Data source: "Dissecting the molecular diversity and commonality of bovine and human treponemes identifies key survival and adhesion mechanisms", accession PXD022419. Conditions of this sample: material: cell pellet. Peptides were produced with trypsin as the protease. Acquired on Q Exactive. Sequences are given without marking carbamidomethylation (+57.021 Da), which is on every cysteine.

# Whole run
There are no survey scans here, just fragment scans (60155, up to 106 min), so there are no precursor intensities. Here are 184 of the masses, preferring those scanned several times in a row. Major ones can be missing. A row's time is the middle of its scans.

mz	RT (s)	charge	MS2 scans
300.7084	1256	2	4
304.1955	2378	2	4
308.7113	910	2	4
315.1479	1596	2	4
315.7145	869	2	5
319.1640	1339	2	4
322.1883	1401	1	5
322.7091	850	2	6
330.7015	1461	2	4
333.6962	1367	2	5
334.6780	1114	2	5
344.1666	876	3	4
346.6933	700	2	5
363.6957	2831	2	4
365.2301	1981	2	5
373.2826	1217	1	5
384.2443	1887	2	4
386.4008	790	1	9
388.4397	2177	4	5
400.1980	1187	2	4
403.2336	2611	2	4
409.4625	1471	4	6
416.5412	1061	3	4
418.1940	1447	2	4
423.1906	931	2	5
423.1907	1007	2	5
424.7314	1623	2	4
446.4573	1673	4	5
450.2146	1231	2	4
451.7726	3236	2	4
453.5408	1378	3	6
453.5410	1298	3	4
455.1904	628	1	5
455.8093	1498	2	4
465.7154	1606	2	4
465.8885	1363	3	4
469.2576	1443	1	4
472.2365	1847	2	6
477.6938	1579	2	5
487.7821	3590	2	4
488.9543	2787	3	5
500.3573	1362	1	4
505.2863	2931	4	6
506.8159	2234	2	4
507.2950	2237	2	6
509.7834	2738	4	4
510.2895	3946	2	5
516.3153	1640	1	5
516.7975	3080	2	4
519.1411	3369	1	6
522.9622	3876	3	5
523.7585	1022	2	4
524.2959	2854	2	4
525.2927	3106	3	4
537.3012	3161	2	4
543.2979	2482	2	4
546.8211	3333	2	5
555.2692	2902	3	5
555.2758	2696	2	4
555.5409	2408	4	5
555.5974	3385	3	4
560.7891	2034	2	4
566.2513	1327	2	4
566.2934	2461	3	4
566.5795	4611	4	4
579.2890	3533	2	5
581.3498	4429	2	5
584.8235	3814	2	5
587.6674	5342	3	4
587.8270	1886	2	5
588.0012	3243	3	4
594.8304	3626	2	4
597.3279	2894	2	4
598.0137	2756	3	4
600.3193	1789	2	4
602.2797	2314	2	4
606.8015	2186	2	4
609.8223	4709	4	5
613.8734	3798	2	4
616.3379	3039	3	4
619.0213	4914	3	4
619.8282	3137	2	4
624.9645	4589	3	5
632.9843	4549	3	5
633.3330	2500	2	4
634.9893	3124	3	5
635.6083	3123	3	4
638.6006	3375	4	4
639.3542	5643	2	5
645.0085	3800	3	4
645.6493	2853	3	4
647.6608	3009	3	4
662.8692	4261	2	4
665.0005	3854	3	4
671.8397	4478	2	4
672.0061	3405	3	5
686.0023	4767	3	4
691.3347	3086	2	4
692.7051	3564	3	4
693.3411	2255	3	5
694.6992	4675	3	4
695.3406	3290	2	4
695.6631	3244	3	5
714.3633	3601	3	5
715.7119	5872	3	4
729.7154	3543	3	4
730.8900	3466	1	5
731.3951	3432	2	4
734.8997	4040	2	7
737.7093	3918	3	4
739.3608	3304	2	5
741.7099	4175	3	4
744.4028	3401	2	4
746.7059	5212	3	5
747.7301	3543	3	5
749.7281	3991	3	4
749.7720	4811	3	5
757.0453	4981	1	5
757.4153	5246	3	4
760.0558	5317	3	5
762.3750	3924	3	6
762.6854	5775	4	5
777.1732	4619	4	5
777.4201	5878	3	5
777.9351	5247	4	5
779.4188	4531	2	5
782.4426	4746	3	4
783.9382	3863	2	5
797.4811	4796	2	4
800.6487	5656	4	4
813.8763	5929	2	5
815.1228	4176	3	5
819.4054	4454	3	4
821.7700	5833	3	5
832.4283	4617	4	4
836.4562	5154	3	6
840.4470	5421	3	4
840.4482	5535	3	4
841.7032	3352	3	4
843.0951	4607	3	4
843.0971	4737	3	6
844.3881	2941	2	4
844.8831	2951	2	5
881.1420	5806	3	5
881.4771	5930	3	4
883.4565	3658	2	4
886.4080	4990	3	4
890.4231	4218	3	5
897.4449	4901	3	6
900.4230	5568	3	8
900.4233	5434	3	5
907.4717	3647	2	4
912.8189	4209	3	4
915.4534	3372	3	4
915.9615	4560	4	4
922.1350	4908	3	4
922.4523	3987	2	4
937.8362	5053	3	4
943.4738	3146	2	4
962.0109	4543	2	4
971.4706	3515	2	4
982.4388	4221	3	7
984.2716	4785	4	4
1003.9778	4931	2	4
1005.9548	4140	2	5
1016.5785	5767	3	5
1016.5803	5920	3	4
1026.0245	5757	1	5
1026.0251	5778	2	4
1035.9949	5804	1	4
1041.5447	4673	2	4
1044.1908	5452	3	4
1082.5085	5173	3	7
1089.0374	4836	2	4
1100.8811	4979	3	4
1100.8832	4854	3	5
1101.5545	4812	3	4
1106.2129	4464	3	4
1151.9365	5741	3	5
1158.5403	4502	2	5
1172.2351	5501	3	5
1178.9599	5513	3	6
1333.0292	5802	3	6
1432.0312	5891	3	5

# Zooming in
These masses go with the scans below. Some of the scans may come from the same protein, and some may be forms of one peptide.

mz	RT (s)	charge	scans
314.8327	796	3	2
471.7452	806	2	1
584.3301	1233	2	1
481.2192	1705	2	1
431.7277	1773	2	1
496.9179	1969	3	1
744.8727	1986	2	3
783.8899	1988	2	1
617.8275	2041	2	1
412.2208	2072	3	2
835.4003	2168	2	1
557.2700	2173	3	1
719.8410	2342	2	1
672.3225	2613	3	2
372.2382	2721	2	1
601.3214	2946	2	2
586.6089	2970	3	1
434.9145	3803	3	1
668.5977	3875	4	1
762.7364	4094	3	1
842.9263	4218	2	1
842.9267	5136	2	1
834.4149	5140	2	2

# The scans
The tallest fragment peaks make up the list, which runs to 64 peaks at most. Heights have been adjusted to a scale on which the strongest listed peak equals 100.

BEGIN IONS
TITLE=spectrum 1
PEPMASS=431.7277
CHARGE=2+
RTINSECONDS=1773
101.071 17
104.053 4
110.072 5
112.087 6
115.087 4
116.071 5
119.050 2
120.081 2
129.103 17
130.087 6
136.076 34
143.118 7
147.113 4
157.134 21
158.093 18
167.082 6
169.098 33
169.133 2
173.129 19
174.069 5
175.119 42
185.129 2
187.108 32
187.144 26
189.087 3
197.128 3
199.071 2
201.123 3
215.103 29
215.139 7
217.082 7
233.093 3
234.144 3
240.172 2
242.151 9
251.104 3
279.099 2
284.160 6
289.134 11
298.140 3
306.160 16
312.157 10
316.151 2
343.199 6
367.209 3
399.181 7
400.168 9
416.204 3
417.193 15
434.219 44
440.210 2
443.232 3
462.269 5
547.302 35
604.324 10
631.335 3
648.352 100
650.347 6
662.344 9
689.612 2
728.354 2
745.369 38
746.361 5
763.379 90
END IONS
Ion assignments: 175.119 y1 +R; 306.160 y2 +M; 434.219 y3 +Q; 547.302 y4 +L; 648.352 y5 +T; 763.379 y6 +D; 215.103 b2 +VD; 316.151 b3 +T; 158.093 y1-NH3; 289.134 y2-NH3; 417.193 y3-NH3; 745.369 y6-H2O; 298.140 b3-H2O; 187.108 a2; 187.144 internal-TL-CO; 189.087 internal-DT-CO; 197.128 internal-TL-H2O; 199.071 internal-DT-H2O; 215.139 internal-TL; 217.082 internal-DT; 242.151 internal-LQ; 343.199 internal-TLQ; 101.071 imm. Q; 104.053 imm. M; 112.087 imm. R-NH3
Candidates, best first:
  VDTLQMR - firm
From: DUF2147 domain-containing protein (FUT82_13195, A0A0B7GRJ3, Treponema phagedenis)

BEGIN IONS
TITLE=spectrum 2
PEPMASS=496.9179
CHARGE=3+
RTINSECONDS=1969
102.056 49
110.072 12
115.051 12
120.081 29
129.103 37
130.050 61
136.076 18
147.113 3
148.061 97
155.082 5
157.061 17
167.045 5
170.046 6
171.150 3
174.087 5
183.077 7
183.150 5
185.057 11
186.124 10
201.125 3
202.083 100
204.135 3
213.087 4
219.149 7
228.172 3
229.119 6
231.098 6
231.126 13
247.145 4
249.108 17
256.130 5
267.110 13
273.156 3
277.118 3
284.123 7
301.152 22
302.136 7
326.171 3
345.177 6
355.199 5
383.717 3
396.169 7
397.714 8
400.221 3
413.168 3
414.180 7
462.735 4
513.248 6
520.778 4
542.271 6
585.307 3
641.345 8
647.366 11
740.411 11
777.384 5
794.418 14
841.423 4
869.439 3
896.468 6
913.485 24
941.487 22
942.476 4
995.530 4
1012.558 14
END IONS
Ion assignments: 148.061 y1 +E; 249.108 y2 +T; 202.083 b2 +SN; 301.152 b3 +V; 400.221 b4 +V; 794.418 b7 +KHE; 397.714 b7²⁺; 941.487 b8 +F; 520.778 b9²⁺ +V; 585.307 b10²⁺ +E; 130.050 y1-H2O; 231.098 y2-H2O; 302.136 y3-H2O; 185.057 b2-NH3; 284.123 b3-NH3; 647.366 b6-H2O; 462.735 b8-NH3²⁺; 174.087 a2; 273.156 a3; 201.125 internal-VE-CO; 219.149 internal-FV-CO; 228.172 internal-VK; 229.119 internal-VE; 247.145 internal-FV; 267.110 internal-HE; 277.118 internal-EF; 396.169 internal-HEF-H2O; 414.180 internal-HEF; 513.248 internal-HEFV; 542.271 internal-KHEF; 102.056 imm. E; 110.072 imm. H; 120.081 imm. F
Candidates, best first:
  SNVVKHEFVEATE - firm
From: DUF2147 domain-containing protein (FUT82_13195, A0A0B7GRJ3, Treponema phagedenis)

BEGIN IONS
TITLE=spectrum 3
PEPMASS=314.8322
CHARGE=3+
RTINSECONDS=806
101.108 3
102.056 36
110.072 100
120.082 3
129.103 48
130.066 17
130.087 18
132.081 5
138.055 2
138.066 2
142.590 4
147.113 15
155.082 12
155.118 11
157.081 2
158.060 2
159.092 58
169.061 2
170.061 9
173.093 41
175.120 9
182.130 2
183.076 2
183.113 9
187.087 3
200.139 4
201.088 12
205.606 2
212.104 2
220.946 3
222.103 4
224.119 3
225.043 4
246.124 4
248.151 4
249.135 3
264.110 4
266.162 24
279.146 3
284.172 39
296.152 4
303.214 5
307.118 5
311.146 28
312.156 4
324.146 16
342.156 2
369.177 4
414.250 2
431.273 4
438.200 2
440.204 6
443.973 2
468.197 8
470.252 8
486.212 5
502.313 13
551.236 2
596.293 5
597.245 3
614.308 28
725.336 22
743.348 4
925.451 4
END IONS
Ion assignments: 147.113 y1 +K; 284.172 y2 +H; 142.590 y2²⁺; 470.252 y3 +W; 279.146 y4²⁺ +S; 614.308 y5 +G; 743.348 y6 +E; 200.139 b2 +KA; 129.103 y1-H2O; 130.087 y1-NH3; 266.162 y2-H2O; 596.293 y5-H2O; 725.336 y6-H2O; 182.130 b2-H2O; 183.113 b2-NH3; 312.156 b3-NH3; 369.177 b4-NH3; 101.108 a1; 173.093 internal-AE-CO; 183.076 internal-AE-H2O; 201.088 internal-AE; 296.152 internal-WH-CO; 324.146 internal-WH; 468.197 internal-GSWH; 102.056 imm. E; 110.072 imm. H; 159.092 imm. W
Candidates, best first:
  KAEGSWHK - firm
From: DUF2147 domain-containing protein (FUT82_13195, A0A0B7GRJ3, Treponema phagedenis)

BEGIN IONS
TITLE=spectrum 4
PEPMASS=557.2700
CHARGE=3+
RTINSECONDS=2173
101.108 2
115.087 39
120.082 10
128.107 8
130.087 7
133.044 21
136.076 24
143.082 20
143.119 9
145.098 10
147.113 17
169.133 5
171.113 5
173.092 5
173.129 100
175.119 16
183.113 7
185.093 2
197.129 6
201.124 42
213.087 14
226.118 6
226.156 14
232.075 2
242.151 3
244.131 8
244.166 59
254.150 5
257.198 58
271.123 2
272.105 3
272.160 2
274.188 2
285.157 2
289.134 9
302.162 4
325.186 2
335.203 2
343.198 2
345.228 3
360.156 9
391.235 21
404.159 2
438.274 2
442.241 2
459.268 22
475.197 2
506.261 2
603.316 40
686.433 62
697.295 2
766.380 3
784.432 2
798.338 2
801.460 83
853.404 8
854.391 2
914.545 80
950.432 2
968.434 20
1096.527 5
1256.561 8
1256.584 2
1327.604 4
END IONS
Ion assignments: 147.113 y1 +K; 244.166 y2 +P; 391.235 y3 +F; 506.261 y4 +D; 603.316 y5 +P; 302.162 y5²⁺; 766.380 y6 +Y; 853.404 y7 +S; 968.434 y8 +D; 1096.527 y9 +K; 1256.561 y10 +C; 1327.604 y11 +A; 143.082 b2 +AA; 242.151 b3 +V; 343.198 b4 +T; 130.087 y1-NH3; 226.156 y2-H2O; 950.432 y8-H2O; 325.186 b4-H2O; 115.087 a2; 254.150 internal-AVT-H2O; 272.160 internal-AVT; 360.156 internal-PDF; 404.159 internal-CKD; 475.197 internal-ACKD; 101.108 imm. K; 120.082 imm. F; 133.044 imm. C(cam); 136.076 imm. Y
Candidates, best first:
  AAVTACKDSYPDFPK - firm
From: DUF2147 domain-containing protein (FUT82_13195, A0A0B7GRJ3, Treponema phagedenis)
Probably co-isolated: SIIDKVNAVR, charge 2, m/z 557.83; its peaks: 175.119 y1; 201.124 b2; 274.188 y2; 345.228 y3; 459.268 y4; 686.433 y6; 801.460 y7; 914.545 y8

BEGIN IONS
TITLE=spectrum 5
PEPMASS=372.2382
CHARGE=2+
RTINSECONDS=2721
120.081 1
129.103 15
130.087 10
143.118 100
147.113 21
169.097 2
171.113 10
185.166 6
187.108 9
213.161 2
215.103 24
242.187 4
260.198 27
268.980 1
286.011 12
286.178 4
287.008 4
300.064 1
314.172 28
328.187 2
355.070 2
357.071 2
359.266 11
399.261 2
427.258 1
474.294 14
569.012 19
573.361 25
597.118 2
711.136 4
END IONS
Ion assignments: 147.113 y1 +K; 260.198 y2 +L; 359.266 y3 +V; 474.294 y4 +D; 573.361 y5 +V; 171.113 b2 +GI; 129.103 y1-H2O; 130.087 y1-NH3; 143.118 a2; 242.187 a3; 185.166 internal-IV-CO; 187.108 internal-VD-CO; 213.161 internal-IV; 215.103 internal-VD; 314.172 internal-VDV; 328.187 internal-IVD; 427.258 internal-IVDV
Candidates, best first:
  GIVDVLK - firm
From: Elongation factor G (fusA, A0A0B7GUM4, Treponema phagedenis)

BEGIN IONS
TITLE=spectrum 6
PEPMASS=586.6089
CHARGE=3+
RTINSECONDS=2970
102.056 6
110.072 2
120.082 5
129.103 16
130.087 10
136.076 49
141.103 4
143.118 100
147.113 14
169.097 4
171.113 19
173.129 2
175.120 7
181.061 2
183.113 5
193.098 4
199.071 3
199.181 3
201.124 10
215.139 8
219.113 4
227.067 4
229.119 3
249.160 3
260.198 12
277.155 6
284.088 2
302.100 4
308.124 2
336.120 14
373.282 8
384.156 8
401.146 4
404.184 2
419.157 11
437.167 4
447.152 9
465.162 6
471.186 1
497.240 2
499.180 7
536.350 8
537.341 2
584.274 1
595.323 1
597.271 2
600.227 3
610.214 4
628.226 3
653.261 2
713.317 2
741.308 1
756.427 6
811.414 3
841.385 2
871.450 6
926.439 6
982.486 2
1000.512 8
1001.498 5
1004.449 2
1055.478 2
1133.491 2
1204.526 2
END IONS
Ion assignments: 175.120 y1 +R; 595.323 y4 +EYK; 841.385 y6 +MD; 1004.449 y7 +Y; 1133.491 y8 +E; 1204.526 y9 +A; 229.119 b2 +EV; 102.056 a1; 201.124 a2; 136.076 imm. Y
Candidates, best first:
  EVDIPAEYMDEYKR - firm
From: Elongation factor G (fusA, A0A0B7GUM4, Treponema phagedenis)

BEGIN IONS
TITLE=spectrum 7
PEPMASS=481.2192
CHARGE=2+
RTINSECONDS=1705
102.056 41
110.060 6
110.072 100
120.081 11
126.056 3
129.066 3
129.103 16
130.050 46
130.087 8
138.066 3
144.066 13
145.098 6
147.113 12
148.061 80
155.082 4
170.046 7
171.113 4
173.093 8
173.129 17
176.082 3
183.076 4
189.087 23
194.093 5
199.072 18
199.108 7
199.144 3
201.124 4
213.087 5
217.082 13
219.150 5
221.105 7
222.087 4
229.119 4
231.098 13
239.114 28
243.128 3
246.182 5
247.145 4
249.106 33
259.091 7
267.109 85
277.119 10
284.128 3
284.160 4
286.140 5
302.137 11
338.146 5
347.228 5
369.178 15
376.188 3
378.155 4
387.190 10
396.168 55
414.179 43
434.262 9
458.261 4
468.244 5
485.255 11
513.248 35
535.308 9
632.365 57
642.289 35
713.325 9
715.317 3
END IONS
Against scan 2, this peptide measures about 527.31 Da lighter. Shared peaks include that scan's y1 and y2. Moved by the same mass: scan 2's b7 to 267.109 (b2 here), b8 to 414.179 (b3 here).
Ion assignments: 148.061 y1 +E; 249.106 y2 +T; 267.109 b2 +HE; 414.179 b3 +F; 513.248 b4 +V; 642.289 b5 +E; 713.325 b6 +A; 130.050 y1-H2O; 231.098 y2-H2O; 302.137 y3-H2O; 396.168 b3-H2O; 239.114 a2; 485.255 a4; 145.098 internal-AT-CO; 155.082 internal-AT-H2O; 173.093 internal-AT; 201.124 internal-VE-CO; 219.150 internal-FV-CO; 229.119 internal-VE; 247.145 internal-FV; 277.119 internal-EF; 376.188 internal-EFV; 102.056 imm. E; 110.072 imm. H; 120.081 imm. F
Candidates, best first:
  HEFVEATE - firm
From: DUF2147 domain-containing protein (FUT82_13195, A0A0B7GRJ3, Treponema phagedenis)
Probably co-isolated: DTLPTSTVK, charge 2, m/z 481.27; its peaks: 147.113 y1; 217.082 b2; 246.182 y2; 347.228 y3; 434.262 y4; 535.308 y5; 632.365 y6

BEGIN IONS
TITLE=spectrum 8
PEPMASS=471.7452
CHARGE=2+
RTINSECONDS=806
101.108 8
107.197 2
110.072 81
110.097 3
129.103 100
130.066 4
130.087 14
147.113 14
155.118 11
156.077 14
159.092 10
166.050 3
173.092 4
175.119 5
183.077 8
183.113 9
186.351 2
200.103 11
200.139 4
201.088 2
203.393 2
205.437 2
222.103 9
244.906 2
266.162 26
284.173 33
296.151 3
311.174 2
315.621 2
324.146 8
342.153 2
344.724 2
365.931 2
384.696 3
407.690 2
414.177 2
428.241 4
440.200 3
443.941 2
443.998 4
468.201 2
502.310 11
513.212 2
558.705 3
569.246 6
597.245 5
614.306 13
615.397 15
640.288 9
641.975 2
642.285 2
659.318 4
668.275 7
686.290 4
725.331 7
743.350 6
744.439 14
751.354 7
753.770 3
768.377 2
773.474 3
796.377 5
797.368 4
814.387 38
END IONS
Same neutral mass as scan 3, at another charge and at about the same time. The peaks in common include scan 3's b2, y1, y2, y5 and y6.
Ion assignments: 147.113 y1 +K; 284.173 y2 +H; 614.306 y5 +GSW; 743.350 y6 +E; 814.387 y7 +A; 200.139 b2 +KA; 659.318 b6; 796.377 b7 +H; 129.103 y1-H2O; 130.087 y1-NH3; 266.162 y2-H2O; 797.368 y7-NH3; 183.113 b2-NH3; 311.174 b3-H2O; 642.285 b6-NH3; 101.108 a1; 768.377 a7; 173.092 internal-AE-CO; 183.077 internal-AE-H2O; 201.088 internal-AE; 296.151 internal-WH-CO; 324.146 internal-WH; 468.201 internal-GSWH; 110.072 imm. H; 159.092 imm. W
Candidates, best first:
  KAEGSWHK - firm
From: DUF2147 domain-containing protein (FUT82_13195, A0A0B7GRJ3, Treponema phagedenis)

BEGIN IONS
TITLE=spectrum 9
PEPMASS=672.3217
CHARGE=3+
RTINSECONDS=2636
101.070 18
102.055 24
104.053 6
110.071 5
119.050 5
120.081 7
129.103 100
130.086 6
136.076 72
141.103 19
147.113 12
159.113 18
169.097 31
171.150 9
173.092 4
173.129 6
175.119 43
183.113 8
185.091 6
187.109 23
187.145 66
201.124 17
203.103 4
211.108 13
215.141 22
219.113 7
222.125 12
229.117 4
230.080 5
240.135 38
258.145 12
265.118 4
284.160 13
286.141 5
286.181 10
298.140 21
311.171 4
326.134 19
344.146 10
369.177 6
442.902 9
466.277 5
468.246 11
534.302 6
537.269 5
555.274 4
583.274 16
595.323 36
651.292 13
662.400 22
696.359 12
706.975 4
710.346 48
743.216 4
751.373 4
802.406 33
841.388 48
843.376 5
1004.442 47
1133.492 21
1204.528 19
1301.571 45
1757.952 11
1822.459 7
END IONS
Compared with scan 6, this peptide measures about 257.14 Da heavier. Recurring here: that scan's y1, y4, y6, y7, y8 and y9.
Ion assignments: 175.119 y1 +R; 466.277 y3 +YK; 595.323 y4 +E; 710.346 y5 +D; 841.388 y6 +M; 1004.442 y7 +Y; 1133.492 y8 +E; 1204.528 y9 +A; 1301.571 y10 +P; 651.292 y10²⁺; 258.145 b2 +EK; 240.135 b2-H2O; 369.177 b3-H2O; 185.091 b3-H2O²⁺; 468.246 b4-H2O; 583.274 b5-H2O; 696.359 b6-H2O; 102.055 a1; 141.103 internal-PA-CO; 169.097 internal-PA; 201.124 internal-EV-CO; 211.108 internal-EV-H2O; 229.117 internal-EV; 298.140 internal-PAE; 326.134 internal-EVD-H2O; 344.146 internal-EVD; 104.053 imm. M; 136.076 imm. Y
Candidates, best first:
  EKEVDIPAEYMDEYKR - firm
From: Elongation factor G (fusA, A0A0B7GUM4, Treponema phagedenis)

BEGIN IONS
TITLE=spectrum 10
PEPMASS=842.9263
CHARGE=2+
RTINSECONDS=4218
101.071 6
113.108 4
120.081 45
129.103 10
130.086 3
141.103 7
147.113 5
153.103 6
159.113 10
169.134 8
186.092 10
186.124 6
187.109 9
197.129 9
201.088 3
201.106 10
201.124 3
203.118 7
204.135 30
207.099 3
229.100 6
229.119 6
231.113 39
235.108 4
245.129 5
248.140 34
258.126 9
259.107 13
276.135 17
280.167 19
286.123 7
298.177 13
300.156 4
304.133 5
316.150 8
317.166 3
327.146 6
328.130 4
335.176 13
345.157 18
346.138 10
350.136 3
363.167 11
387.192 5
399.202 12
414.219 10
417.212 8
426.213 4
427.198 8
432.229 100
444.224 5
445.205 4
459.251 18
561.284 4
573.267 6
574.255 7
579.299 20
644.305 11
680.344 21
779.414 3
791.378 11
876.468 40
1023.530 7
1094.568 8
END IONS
Ion assignments: 147.113 y1 +K; 204.135 y2 +G; 335.176 y3 +M; 432.229 y4 +P; 579.299 y5 +F; 680.344 y6 +T; 779.414 y7 +V; 876.468 y8 +P; 1023.530 y9 +F; 1094.568 y10 +A; 276.135 b2 +QF; 363.167 b3 +S; 129.103 y1-H2O; 130.086 y1-NH3; 186.124 y2-H2O; 187.109 y2-NH3; 317.166 y3-H2O; 414.219 y4-H2O; 258.126 b2-H2O; 259.107 b2-NH3; 345.157 b3-H2O; 346.138 b3-NH3; 444.224 b4-H2O; 445.205 b4-NH3; 573.267 b5-H2O; 574.255 b5-NH3; 644.305 b6-H2O; 791.378 b7-H2O; 101.071 a1; 248.140 a2; 169.134 internal-PV-CO; 197.129 internal-PV; 201.088 internal-EA; 201.106 internal-PM-CO; 201.124 internal-VT; 229.100 internal-PM; 229.119 internal-VE; 235.108 internal-FS; 245.129 internal-FP; 280.167 internal-PVT-H2O; 286.123 internal-PMG; 298.177 internal-PVT; 300.156 internal-VEA; 316.150 internal-SVE; 387.192 internal-SVEA; 120.081 imm. F
Candidates, best first:
  QFSVEAFPVTFPMGK - firm
From: Elongation factor G (fusA, A0A0B7GUM4, Treponema phagedenis)

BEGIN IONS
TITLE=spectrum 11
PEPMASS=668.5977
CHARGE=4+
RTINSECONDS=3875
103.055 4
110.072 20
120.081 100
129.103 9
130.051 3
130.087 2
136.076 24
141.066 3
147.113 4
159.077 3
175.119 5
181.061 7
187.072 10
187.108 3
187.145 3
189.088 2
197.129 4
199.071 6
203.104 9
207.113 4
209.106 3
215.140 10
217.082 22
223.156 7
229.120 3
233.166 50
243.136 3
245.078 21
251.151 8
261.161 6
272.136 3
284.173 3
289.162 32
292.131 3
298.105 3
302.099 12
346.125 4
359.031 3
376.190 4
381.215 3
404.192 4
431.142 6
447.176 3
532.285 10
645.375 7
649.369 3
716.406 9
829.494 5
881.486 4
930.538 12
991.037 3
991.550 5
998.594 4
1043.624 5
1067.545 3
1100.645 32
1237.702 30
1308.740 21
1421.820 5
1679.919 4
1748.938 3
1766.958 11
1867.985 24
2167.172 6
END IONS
Ion assignments: 175.119 y1 +R; 289.162 y2 +N; 404.192 y3 +D; 532.285 y4 +K; 645.375 y5 +I; 716.406 y6 +A; 829.494 y7 +L; 930.538 y8 +T; 1043.624 y9 +L; 1100.645 y10 +G; 1237.702 y11 +H; 1308.740 y12 +A; 1421.820 y13 +I; 1679.919 y15 +EE; 1766.958 y16 +S; 1867.985 y17 +T; 991.037 y18²⁺ +L; 2167.172 y20 +GE; 261.161 b2 +FI; 376.190 b3 +D; 272.136 y2-NH3; 1748.938 y16-H2O; 233.166 a2; 159.077 internal-EG-CO; 187.072 internal-EG; 187.145 internal-LT-CO; 189.088 internal-TS; 197.129 internal-LT-H2O; 199.071 internal-SE-H2O; 209.106 internal-AH; 215.140 internal-LT; 217.082 internal-SE; 229.120 internal-ID; 243.136 internal-EL; 245.078 internal-DE; 302.099 internal-DEG; 346.125 internal-SEE; 431.142 internal-DEGE; 447.176 internal-TSEE; 110.072 imm. H; 120.081 imm. F
Candidates, best first:
  FIDEGELTSEEIAHGLTLAIKDNR - firm
From: Elongation factor G (fusA, A0A0B7GUM4, Treponema phagedenis)

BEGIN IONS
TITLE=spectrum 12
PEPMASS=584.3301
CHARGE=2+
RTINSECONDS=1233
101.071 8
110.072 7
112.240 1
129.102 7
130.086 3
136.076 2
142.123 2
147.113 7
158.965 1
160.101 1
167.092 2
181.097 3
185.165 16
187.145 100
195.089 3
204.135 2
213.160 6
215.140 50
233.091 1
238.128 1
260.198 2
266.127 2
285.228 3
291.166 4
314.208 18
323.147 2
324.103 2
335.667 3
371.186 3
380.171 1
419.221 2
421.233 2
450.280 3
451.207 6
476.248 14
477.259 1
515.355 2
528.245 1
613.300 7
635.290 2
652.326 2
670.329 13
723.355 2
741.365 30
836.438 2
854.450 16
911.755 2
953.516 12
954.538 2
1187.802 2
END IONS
Ion assignments: 147.113 y1 +K; 204.135 y2 +G; 291.166 y3 +S; 419.221 y4 +Q; 476.248 y5 +G; 613.300 y6 +H; 670.329 y7 +G; 335.667 y7²⁺; 741.365 y8 +A; 371.186 y8²⁺; 854.450 y9 +I; 953.516 y10 +V; 477.259 y10²⁺; 215.140 b2 +TI; 314.208 b3 +V; 129.102 y1-H2O; 130.086 y1-NH3; 723.355 y8-H2O; 836.438 y9-H2O; 187.145 a2; 167.092 internal-GH-CO; 185.165 internal-IV-CO; 195.089 internal-GH; 213.160 internal-IV; 266.127 internal-AGH; 323.147 internal-HGQ; 380.171 internal-GHGQ; 101.071 imm. Q; 110.072 imm. H
Candidates, best first:
  TIVIAGHGQSGK - firm
From: Elongation factor G (fusA, A0A0B7GUM4, Treponema phagedenis)

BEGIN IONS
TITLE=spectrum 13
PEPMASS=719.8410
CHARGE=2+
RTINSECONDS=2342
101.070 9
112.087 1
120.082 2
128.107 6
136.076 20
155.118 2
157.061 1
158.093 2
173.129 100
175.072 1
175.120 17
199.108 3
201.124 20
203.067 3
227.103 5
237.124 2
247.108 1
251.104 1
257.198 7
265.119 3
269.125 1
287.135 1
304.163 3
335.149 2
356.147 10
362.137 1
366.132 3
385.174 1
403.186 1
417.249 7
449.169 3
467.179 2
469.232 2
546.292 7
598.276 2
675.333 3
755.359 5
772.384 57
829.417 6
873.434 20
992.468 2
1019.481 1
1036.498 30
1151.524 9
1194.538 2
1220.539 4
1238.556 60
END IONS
Ion assignments: 175.120 y1 +R; 304.163 y2 +E; 417.249 y3 +I; 546.292 y4 +E; 675.333 y5 +E; 772.384 y6 +P; 873.434 y7 +T; 1036.498 y8 +Y; 1151.524 y9 +D; 1238.556 y10 +S; 201.124 b2 +TV; 403.186 b4 +SD; 158.093 y1-NH3; 287.135 y2-NH3; 755.359 y6-NH3; 1019.481 y8-NH3; 1220.539 y10-H2O; 385.174 b4-H2O; 173.129 a2; 175.072 internal-SD-CO; 199.108 internal-TP; 203.067 internal-SD; 227.103 internal-PE; 237.124 internal-YT-CO; 247.108 internal-YT-H2O; 265.119 internal-YT; 356.147 internal-PEE; 366.132 internal-SDY; 467.179 internal-SDYT; 469.232 internal-PEEI; 598.276 internal-PEEIE; 112.087 imm. R-NH3; 136.076 imm. Y
Candidates, best first:
  TVSDYTPEEIER - firm
From: Elongation factor G (fusA, A0A0B7GUM4, Treponema phagedenis)

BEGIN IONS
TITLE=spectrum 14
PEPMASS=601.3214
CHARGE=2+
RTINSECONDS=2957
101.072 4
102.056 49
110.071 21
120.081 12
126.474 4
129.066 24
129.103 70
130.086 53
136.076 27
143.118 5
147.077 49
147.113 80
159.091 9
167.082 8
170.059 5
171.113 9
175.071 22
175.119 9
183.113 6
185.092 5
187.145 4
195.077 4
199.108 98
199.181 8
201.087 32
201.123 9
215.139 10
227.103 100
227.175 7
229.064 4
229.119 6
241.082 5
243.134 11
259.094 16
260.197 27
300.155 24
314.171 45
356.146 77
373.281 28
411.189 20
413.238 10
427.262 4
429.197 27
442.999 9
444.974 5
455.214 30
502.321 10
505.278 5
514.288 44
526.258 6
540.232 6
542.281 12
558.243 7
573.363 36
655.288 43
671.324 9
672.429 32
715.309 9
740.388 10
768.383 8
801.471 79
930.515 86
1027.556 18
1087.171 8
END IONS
Ion assignments: 147.113 y1 +K; 260.197 y2 +I; 373.281 y3 +L; 502.321 y4 +E; 573.363 y5 +A; 672.429 y6 +V; 801.471 y7 +E; 930.515 y8 +E; 1027.556 y9 +P; 514.288 y9²⁺; 175.071 b2 +SS; 129.103 y1-H2O; 130.086 y1-NH3; 505.278 y9-H2O²⁺; 147.077 a2; 300.155 internal-EVA; 314.171 internal-AEL; 356.146 internal-PEE; 413.238 internal-VAEL; 429.197 internal-EEVA; 455.214 internal-PEEV; 102.056 imm. E
Candidates, best first:
  SSPEEVAELIK - firm
From: DUF2147 domain-containing protein (FUT82_13195, A0A0B7GRJ3, Treponema phagedenis)

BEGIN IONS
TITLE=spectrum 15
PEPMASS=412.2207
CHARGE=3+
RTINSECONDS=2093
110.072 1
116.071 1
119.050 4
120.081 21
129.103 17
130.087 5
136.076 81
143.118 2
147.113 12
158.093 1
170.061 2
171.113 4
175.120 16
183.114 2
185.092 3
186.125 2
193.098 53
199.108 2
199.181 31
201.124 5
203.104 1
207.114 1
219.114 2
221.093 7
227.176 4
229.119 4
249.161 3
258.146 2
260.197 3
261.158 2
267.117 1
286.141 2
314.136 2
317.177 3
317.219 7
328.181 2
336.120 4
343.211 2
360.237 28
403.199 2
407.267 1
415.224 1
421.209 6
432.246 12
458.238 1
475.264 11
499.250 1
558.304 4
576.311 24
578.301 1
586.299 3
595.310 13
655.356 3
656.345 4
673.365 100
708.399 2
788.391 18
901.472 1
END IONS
Ion assignments: 175.120 y1 +R; 360.237 y3 +GK; 475.264 y4 +N(+0.98); 576.311 y5 +T; 673.365 y6 +P; 788.391 y7 +D; 901.472 y8 +I; 221.093 b2 +GY; 158.093 y1-NH3; 343.211 y3-NH3; 458.238 y4-NH3; 558.304 y5-H2O; 655.356 y6-H2O; 328.181 y6-H2O²⁺; 193.098 a2; 171.113 internal-PT-CO; 186.125 internal-GK; 199.108 internal-PT; 199.181 internal-II-CO; 201.124 internal-ID-CO; 227.176 internal-II; 229.119 internal-ID; 314.136 internal-DPT; 499.250 internal-PTN(+0.98)GK; 136.076 imm. Y
Candidates, best first:
  GYIIDPTN(+0.98)GKR - firm
From: DUF2147 domain-containing protein (FUT82_13195, A0A0B7GRJ3, Treponema phagedenis)

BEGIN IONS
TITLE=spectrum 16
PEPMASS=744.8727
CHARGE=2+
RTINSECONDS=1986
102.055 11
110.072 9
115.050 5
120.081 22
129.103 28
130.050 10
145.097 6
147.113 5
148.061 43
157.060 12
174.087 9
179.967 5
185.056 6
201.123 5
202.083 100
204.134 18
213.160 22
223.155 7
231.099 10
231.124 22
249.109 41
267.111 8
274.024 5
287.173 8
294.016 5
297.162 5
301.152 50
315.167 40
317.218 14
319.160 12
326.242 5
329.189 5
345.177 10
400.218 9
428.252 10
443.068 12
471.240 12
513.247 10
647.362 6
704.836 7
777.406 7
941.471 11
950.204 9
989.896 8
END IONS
The same neutral mass as scan 2, at another charge and at about the same time. Recurring here: scan 2's b2, b3, b4, y1 and y2.
Ion assignments: 148.061 y1 +E; 249.109 y2 +T; 202.083 b2 +SN; 301.152 b3 +V; 400.218 b4 +V; 471.240 b8²⁺; 130.050 y1-H2O; 231.099 y2-H2O; 185.056 b2-NH3; 647.362 b6-H2O; 174.087 a2; 267.111 internal-HE; 513.247 internal-HEFV; 102.055 imm. E; 110.072 imm. H; 120.081 imm. F
Candidates, best first:
  SNVVKHEFVEATE - firm
From: DUF2147 domain-containing protein (FUT82_13195, A0A0B7GRJ3, Treponema phagedenis)

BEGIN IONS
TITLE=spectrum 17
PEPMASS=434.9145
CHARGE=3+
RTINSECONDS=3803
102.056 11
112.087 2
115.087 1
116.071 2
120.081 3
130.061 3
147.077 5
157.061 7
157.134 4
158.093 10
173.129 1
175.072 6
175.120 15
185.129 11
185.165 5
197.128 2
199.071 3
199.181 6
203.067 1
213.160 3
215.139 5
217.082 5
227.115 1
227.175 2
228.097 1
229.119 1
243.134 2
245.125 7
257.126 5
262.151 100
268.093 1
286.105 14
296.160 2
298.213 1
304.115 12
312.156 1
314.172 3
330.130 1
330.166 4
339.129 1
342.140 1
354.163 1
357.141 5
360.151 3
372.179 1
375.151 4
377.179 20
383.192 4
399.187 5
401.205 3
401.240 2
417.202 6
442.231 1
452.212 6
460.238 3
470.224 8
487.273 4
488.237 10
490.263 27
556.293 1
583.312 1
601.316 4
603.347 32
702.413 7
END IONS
Ion assignments: 175.120 y1 +R; 262.151 y2 +S; 377.179 y3 +D; 490.263 y4 +L; 603.347 y5 +L; 702.413 y6 +V; 175.072 b2 +SS; 304.115 b3 +E; 417.202 b4 +I; 488.237 b5 +A; 601.316 b6 +L; 158.093 y1-NH3; 245.125 y2-NH3; 360.151 y3-NH3; 157.061 b2-H2O; 286.105 b3-H2O; 399.187 b4-H2O; 470.224 b5-H2O; 583.312 b6-H2O; 147.077 a2; 460.238 a5; 157.134 internal-IA-CO; 185.129 internal-IA; 185.165 internal-LV-CO; 199.071 internal-SE-H2O; 199.181 internal-LL-CO; 203.067 internal-DS; 213.160 internal-LV; 215.139 internal-EI-CO; 217.082 internal-SE; 227.175 internal-LL; 229.119 internal-LD; 243.134 internal-EI; 296.160 internal-EIA-H2O; 298.213 internal-IAL; 312.156 internal-SEI-H2O; 314.172 internal-EIA; 330.166 internal-SEI; 401.205 internal-SEIA; 102.056 imm. E; 112.087 imm. R-NH3
Candidates, best first:
  SSEIALVLLDSR - firm
From: Elongation factor G (fusA, A0A0B7GUM4, Treponema phagedenis)

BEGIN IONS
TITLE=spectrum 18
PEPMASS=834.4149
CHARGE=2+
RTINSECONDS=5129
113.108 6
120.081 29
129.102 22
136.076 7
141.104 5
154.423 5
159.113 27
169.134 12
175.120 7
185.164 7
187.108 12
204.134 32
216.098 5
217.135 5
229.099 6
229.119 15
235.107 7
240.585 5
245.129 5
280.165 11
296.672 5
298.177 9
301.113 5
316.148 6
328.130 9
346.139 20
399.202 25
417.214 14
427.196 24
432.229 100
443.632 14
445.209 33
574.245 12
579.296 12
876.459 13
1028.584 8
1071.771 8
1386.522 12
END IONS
Relative to scan 10, the neutral mass is about 17.02 Da lighter. Recurring here: that scan's y2, y4, y5 and y8. Shifted by that mass: scan 10's b3 to 346.139.
Ion assignments: 204.134 y2 +GK; 432.229 y4 +PM; 579.296 y5 +F; 876.459 y8 +PVT; 346.139 b3 +(-17.03)-QFS; 445.209 b4 +V; 574.245 b5 +E; 129.102 y1-H2O; 187.108 y2-NH3; 328.130 b3-H2O; 427.196 b4-H2O; 417.214 a4; 217.135 internal-FP-CO; 229.099 internal-PM; 229.119 internal-VE; 235.107 internal-FS; 245.129 internal-FP; 280.165 internal-PVT-H2O; 298.177 internal-PVT; 316.148 internal-SVE; 120.081 imm. F
Candidates, best first:
  (-17.03)-QFSVEAFPVTFPMGK - firm
From: Elongation factor G (fusA, A0A0B7GUM4, Treponema phagedenis)

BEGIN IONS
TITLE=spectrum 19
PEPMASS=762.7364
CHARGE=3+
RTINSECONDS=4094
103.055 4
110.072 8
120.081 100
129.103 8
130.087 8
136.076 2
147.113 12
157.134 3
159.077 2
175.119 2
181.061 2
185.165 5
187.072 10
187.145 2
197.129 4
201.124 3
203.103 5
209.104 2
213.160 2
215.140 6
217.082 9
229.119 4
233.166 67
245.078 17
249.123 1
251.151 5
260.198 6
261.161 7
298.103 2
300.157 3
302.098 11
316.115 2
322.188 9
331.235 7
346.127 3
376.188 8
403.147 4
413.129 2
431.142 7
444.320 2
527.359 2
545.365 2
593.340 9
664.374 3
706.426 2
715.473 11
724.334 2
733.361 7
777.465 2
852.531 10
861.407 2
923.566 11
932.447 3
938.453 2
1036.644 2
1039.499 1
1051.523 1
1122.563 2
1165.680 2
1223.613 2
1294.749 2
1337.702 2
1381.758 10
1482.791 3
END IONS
Compared with scan 11, this peptide measures about 385.17 Da lighter. Recurring here: that scan's b2 and b3. Shifted by that mass: that scan's y4 to 147.113 (y1 here), y5 to 260.198 (y2 here), y6 to 331.235 (y3 here), y7 to 444.320 (y4 here), y8 to 545.365 (y5 here).
Ion assignments: 147.113 y1 +K; 260.198 y2 +I; 331.235 y3 +A; 444.320 y4 +L; 545.365 y5 +T; 715.473 y7 +GL; 852.531 y8 +H; 923.566 y9 +A; 1036.644 y10 +I; 1165.680 y11 +E; 1294.749 y12 +E; 1381.758 y13 +S; 261.161 b2 +FI; 376.188 b3 +D; 129.103 y1-H2O; 130.087 y1-NH3; 527.359 y5-H2O; 233.166 a2; 159.077 internal-EG-CO; 187.072 internal-EG; 187.145 internal-LT-CO; 197.129 internal-LT-H2O; 201.124 internal-ID-CO; 209.104 internal-AH; 215.140 internal-LT; 217.082 internal-SE; 229.119 internal-ID; 245.078 internal-DE; 298.103 internal-EGE-H2O; 300.157 internal-GEL; 302.098 internal-DEG; 316.115 internal-EGE; 322.188 internal-IAH; 346.127 internal-SEE; 431.142 internal-DEGE; 110.072 imm. H; 120.081 imm. F
Candidates, best first:
  FIDEGELTSEEIAHGLTLAIK - firm
From: Elongation factor G (fusA, A0A0B7GUM4, Treponema phagedenis)

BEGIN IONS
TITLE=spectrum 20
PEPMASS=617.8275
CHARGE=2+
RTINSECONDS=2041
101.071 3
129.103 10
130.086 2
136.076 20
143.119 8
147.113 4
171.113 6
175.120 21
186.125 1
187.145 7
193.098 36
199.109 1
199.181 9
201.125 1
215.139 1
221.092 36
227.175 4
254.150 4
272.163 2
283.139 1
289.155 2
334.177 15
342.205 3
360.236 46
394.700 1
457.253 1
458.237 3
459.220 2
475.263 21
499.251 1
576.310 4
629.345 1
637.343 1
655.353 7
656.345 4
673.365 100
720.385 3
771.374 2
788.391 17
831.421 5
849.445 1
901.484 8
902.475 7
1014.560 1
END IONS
The same neutral mass as scan 15, in a different charge state. The peaks in common include scan 15's b2, y1, y3, y4, y5, y6, y7 and y8.
Ion assignments: 175.120 y1 +R; 360.236 y3 +GK; 475.263 y4 +N(+0.98); 576.310 y5 +T; 673.365 y6 +P; 788.391 y7 +D; 394.700 y7²⁺; 901.484 y8 +I; 1014.560 y9 +I; 221.092 b2 +GY; 334.177 b3 +I; 457.253 y4-H2O; 458.237 y4-NH3; 655.353 y6-H2O; 193.098 a2; 171.113 internal-PT-CO; 186.125 internal-GK; 199.109 internal-PT; 199.181 internal-II-CO; 227.175 internal-II; 342.205 internal-IID; 499.251 internal-PTN(+0.98)GK; 136.076 imm. Y
Candidates, best first:
  GYIIDPTN(+0.98)GKR - firm
From: DUF2147 domain-containing protein (FUT82_13195, A0A0B7GRJ3, Treponema phagedenis)

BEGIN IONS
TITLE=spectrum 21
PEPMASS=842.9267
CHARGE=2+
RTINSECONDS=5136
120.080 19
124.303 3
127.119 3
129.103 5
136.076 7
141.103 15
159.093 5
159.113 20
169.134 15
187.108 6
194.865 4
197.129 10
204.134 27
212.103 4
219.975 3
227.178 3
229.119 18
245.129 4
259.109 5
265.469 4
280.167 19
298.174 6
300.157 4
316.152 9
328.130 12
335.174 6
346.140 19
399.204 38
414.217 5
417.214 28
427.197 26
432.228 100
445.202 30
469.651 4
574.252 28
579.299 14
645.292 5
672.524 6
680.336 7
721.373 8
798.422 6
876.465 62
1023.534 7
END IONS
Same precursor as scan 10, but 15 min later. Shared peaks include that scan's y2, y3, y4, y5, y8 and y9.
Ion assignments: 204.134 y2 +GK; 335.174 y3 +M; 432.228 y4 +P; 579.299 y5 +F; 876.465 y8 +PVT; 1023.534 y9 +F; 129.103 y1-H2O; 187.108 y2-NH3; 414.217 y4-H2O; 259.109 b2-NH3; 346.140 b3-NH3; 574.252 b5-NH3; 645.292 b6-NH3; 169.134 internal-PV-CO; 197.129 internal-PV; 229.119 internal-VE; 245.129 internal-FP; 280.167 internal-PVT-H2O; 298.174 internal-PVT; 300.157 internal-VEA; 316.152 internal-SVE; 120.080 imm. F
Candidates, best first:
  QFSVEAFPVTFPMGK - firm
From: Elongation factor G (fusA, A0A0B7GUM4, Treponema phagedenis)

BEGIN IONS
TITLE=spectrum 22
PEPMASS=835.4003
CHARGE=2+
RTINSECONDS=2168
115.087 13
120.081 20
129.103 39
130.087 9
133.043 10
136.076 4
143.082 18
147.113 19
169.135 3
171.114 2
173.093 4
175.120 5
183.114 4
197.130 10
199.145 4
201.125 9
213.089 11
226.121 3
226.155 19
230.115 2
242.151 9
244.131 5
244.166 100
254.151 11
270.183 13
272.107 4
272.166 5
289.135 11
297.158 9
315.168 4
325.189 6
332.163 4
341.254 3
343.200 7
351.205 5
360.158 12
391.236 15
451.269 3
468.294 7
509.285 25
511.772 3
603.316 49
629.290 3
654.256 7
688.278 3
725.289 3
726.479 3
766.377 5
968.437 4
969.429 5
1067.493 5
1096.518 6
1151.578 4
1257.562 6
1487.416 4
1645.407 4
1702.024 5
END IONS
The same neutral mass as scan 4, at another charge and at about the same time. The peaks in common include that scan's b4, y1, y2, y3, y5, y6, y8 and y9.
Ion assignments: 147.113 y1 +K; 244.166 y2 +P; 391.236 y3 +F; 603.316 y5 +PD; 766.377 y6 +Y; 968.437 y8 +DS; 1096.518 y9 +K; 143.082 b2 +AA; 242.151 b3 +V; 343.200 b4 +T; 1067.493 b10; 129.103 y1-H2O; 130.087 y1-NH3; 226.155 y2-H2O; 325.189 b4-H2O; 115.087 a2; 171.114 internal-AV; 173.093 internal-TA; 183.114 internal-VT-H2O; 201.125 internal-VT; 213.089 internal-PD; 244.131 internal-KD; 289.135 internal-CK; 360.158 internal-PDF; 120.081 imm. F; 133.043 imm. C(cam); 136.076 imm. Y
Candidates, best first:
  AAVTACKDSYPDFPK - firm
From: DUF2147 domain-containing protein (FUT82_13195, A0A0B7GRJ3, Treponema phagedenis)

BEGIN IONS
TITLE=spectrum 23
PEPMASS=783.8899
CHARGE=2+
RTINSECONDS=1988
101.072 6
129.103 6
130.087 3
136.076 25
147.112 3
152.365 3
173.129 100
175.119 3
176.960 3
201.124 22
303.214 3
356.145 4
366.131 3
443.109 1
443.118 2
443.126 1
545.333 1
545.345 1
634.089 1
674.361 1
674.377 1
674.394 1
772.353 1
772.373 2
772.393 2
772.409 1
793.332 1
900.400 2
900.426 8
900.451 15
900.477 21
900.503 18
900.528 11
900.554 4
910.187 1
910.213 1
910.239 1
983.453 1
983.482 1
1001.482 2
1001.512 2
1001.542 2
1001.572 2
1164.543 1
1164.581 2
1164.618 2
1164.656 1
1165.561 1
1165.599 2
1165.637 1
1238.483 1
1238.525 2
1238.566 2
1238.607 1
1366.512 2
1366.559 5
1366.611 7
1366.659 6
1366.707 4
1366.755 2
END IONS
Relative to scan 13, this peptide measures about 128.10 Da heavier. Recurring here: that scan's b2. Moved by the same mass: that scan's y1 to 303.214 (y2 here), y3 to 545.345 (y4 here), y4 to 674.377 (y5 here), y6 to 900.477 (y7 here), y7 to 1001.512 (y8 here).
Ion assignments: 147.112 y1 +K; 303.214 y2 +R; 545.345 y4 +IE; 674.377 y5 +E; 900.477 y7 +PE; 1001.512 y8 +T; 1164.581 y9 +Y; 1366.659 y11 +SD; 201.124 b2 +TV; 129.103 y1-H2O; 130.087 y1-NH3; 173.129 a2; 356.145 internal-PEE; 366.131 internal-SDY; 136.076 imm. Y
Candidates, best first:
  TVSDYTPEEIERK - firm
From: Elongation factor G (fusA, A0A0B7GUM4, Treponema phagedenis)

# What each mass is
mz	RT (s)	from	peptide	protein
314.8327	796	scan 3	KAEGSWHK	DUF2147 domain-containing protein (A0A0B7GRJ3)
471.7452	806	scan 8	KAEGSWHK	DUF2147 domain-containing protein (A0A0B7GRJ3)
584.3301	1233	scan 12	TIVIAGHGQSGK	fusA
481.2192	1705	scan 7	HEFVEATE	DUF2147 domain-containing protein (A0A0B7GRJ3)
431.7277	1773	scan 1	VDTLQMR	DUF2147 domain-containing protein (A0A0B7GRJ3)
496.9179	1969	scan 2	SNVVKHEFVEATE	DUF2147 domain-containing protein (A0A0B7GRJ3)
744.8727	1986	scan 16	SNVVKHEFVEATE	DUF2147 domain-containing protein (A0A0B7GRJ3)
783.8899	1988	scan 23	TVSDYTPEEIERK	fusA
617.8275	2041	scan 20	GYIIDPTN(+0.98)GKR	DUF2147 domain-containing protein (A0A0B7GRJ3)
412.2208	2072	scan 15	GYIIDPTN(+0.98)GKR	DUF2147 domain-containing protein (A0A0B7GRJ3)
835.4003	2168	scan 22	AAVTACKDSYPDFPK	DUF2147 domain-containing protein (A0A0B7GRJ3)
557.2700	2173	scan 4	AAVTACKDSYPDFPK	DUF2147 domain-containing protein (A0A0B7GRJ3)
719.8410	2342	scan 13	TVSDYTPEEIER	fusA
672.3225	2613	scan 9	EKEVDIPAEYMDEYKR	fusA
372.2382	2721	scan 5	GIVDVLK	fusA
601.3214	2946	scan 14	SSPEEVAELIK	DUF2147 domain-containing protein (A0A0B7GRJ3)
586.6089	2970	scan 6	EVDIPAEYMDEYKR	fusA
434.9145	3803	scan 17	SSEIALVLLDSR	fusA
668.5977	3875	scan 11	FIDEGELTSEEIAHGLTLAIKDNR	fusA
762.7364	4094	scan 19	FIDEGELTSEEIAHGLTLAIK	fusA
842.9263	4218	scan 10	QFSVEAFPVTFPMGK	fusA
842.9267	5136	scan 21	QFSVEAFPVTFPMGK	fusA
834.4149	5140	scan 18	(-17.03)-QFSVEAFPVTFPMGK	fusA

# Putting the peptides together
- Scans 1, 2, 3, 4, 7, 8, 14, 15, 16, 20 and 22: 7 peptides of DUF2147 domain-containing protein (FUT82_13195, A0A0B7GRJ3, Treponema phagedenis). These scans cover residues 65-79, 100-118, 135-141 and 157-180 of its 180 residues.
- Scans 5, 6, 9, 10, 11, 12, 13, 17, 18, 19, 21 and 23: 10 peptides of Elongation factor G (fusA, A0A0B7GUM4, Treponema phagedenis). These scans cover residues 10-21, 46-58, 96-107, 152-166, 172-178, 190-205 and 225-248 of its 693 residues.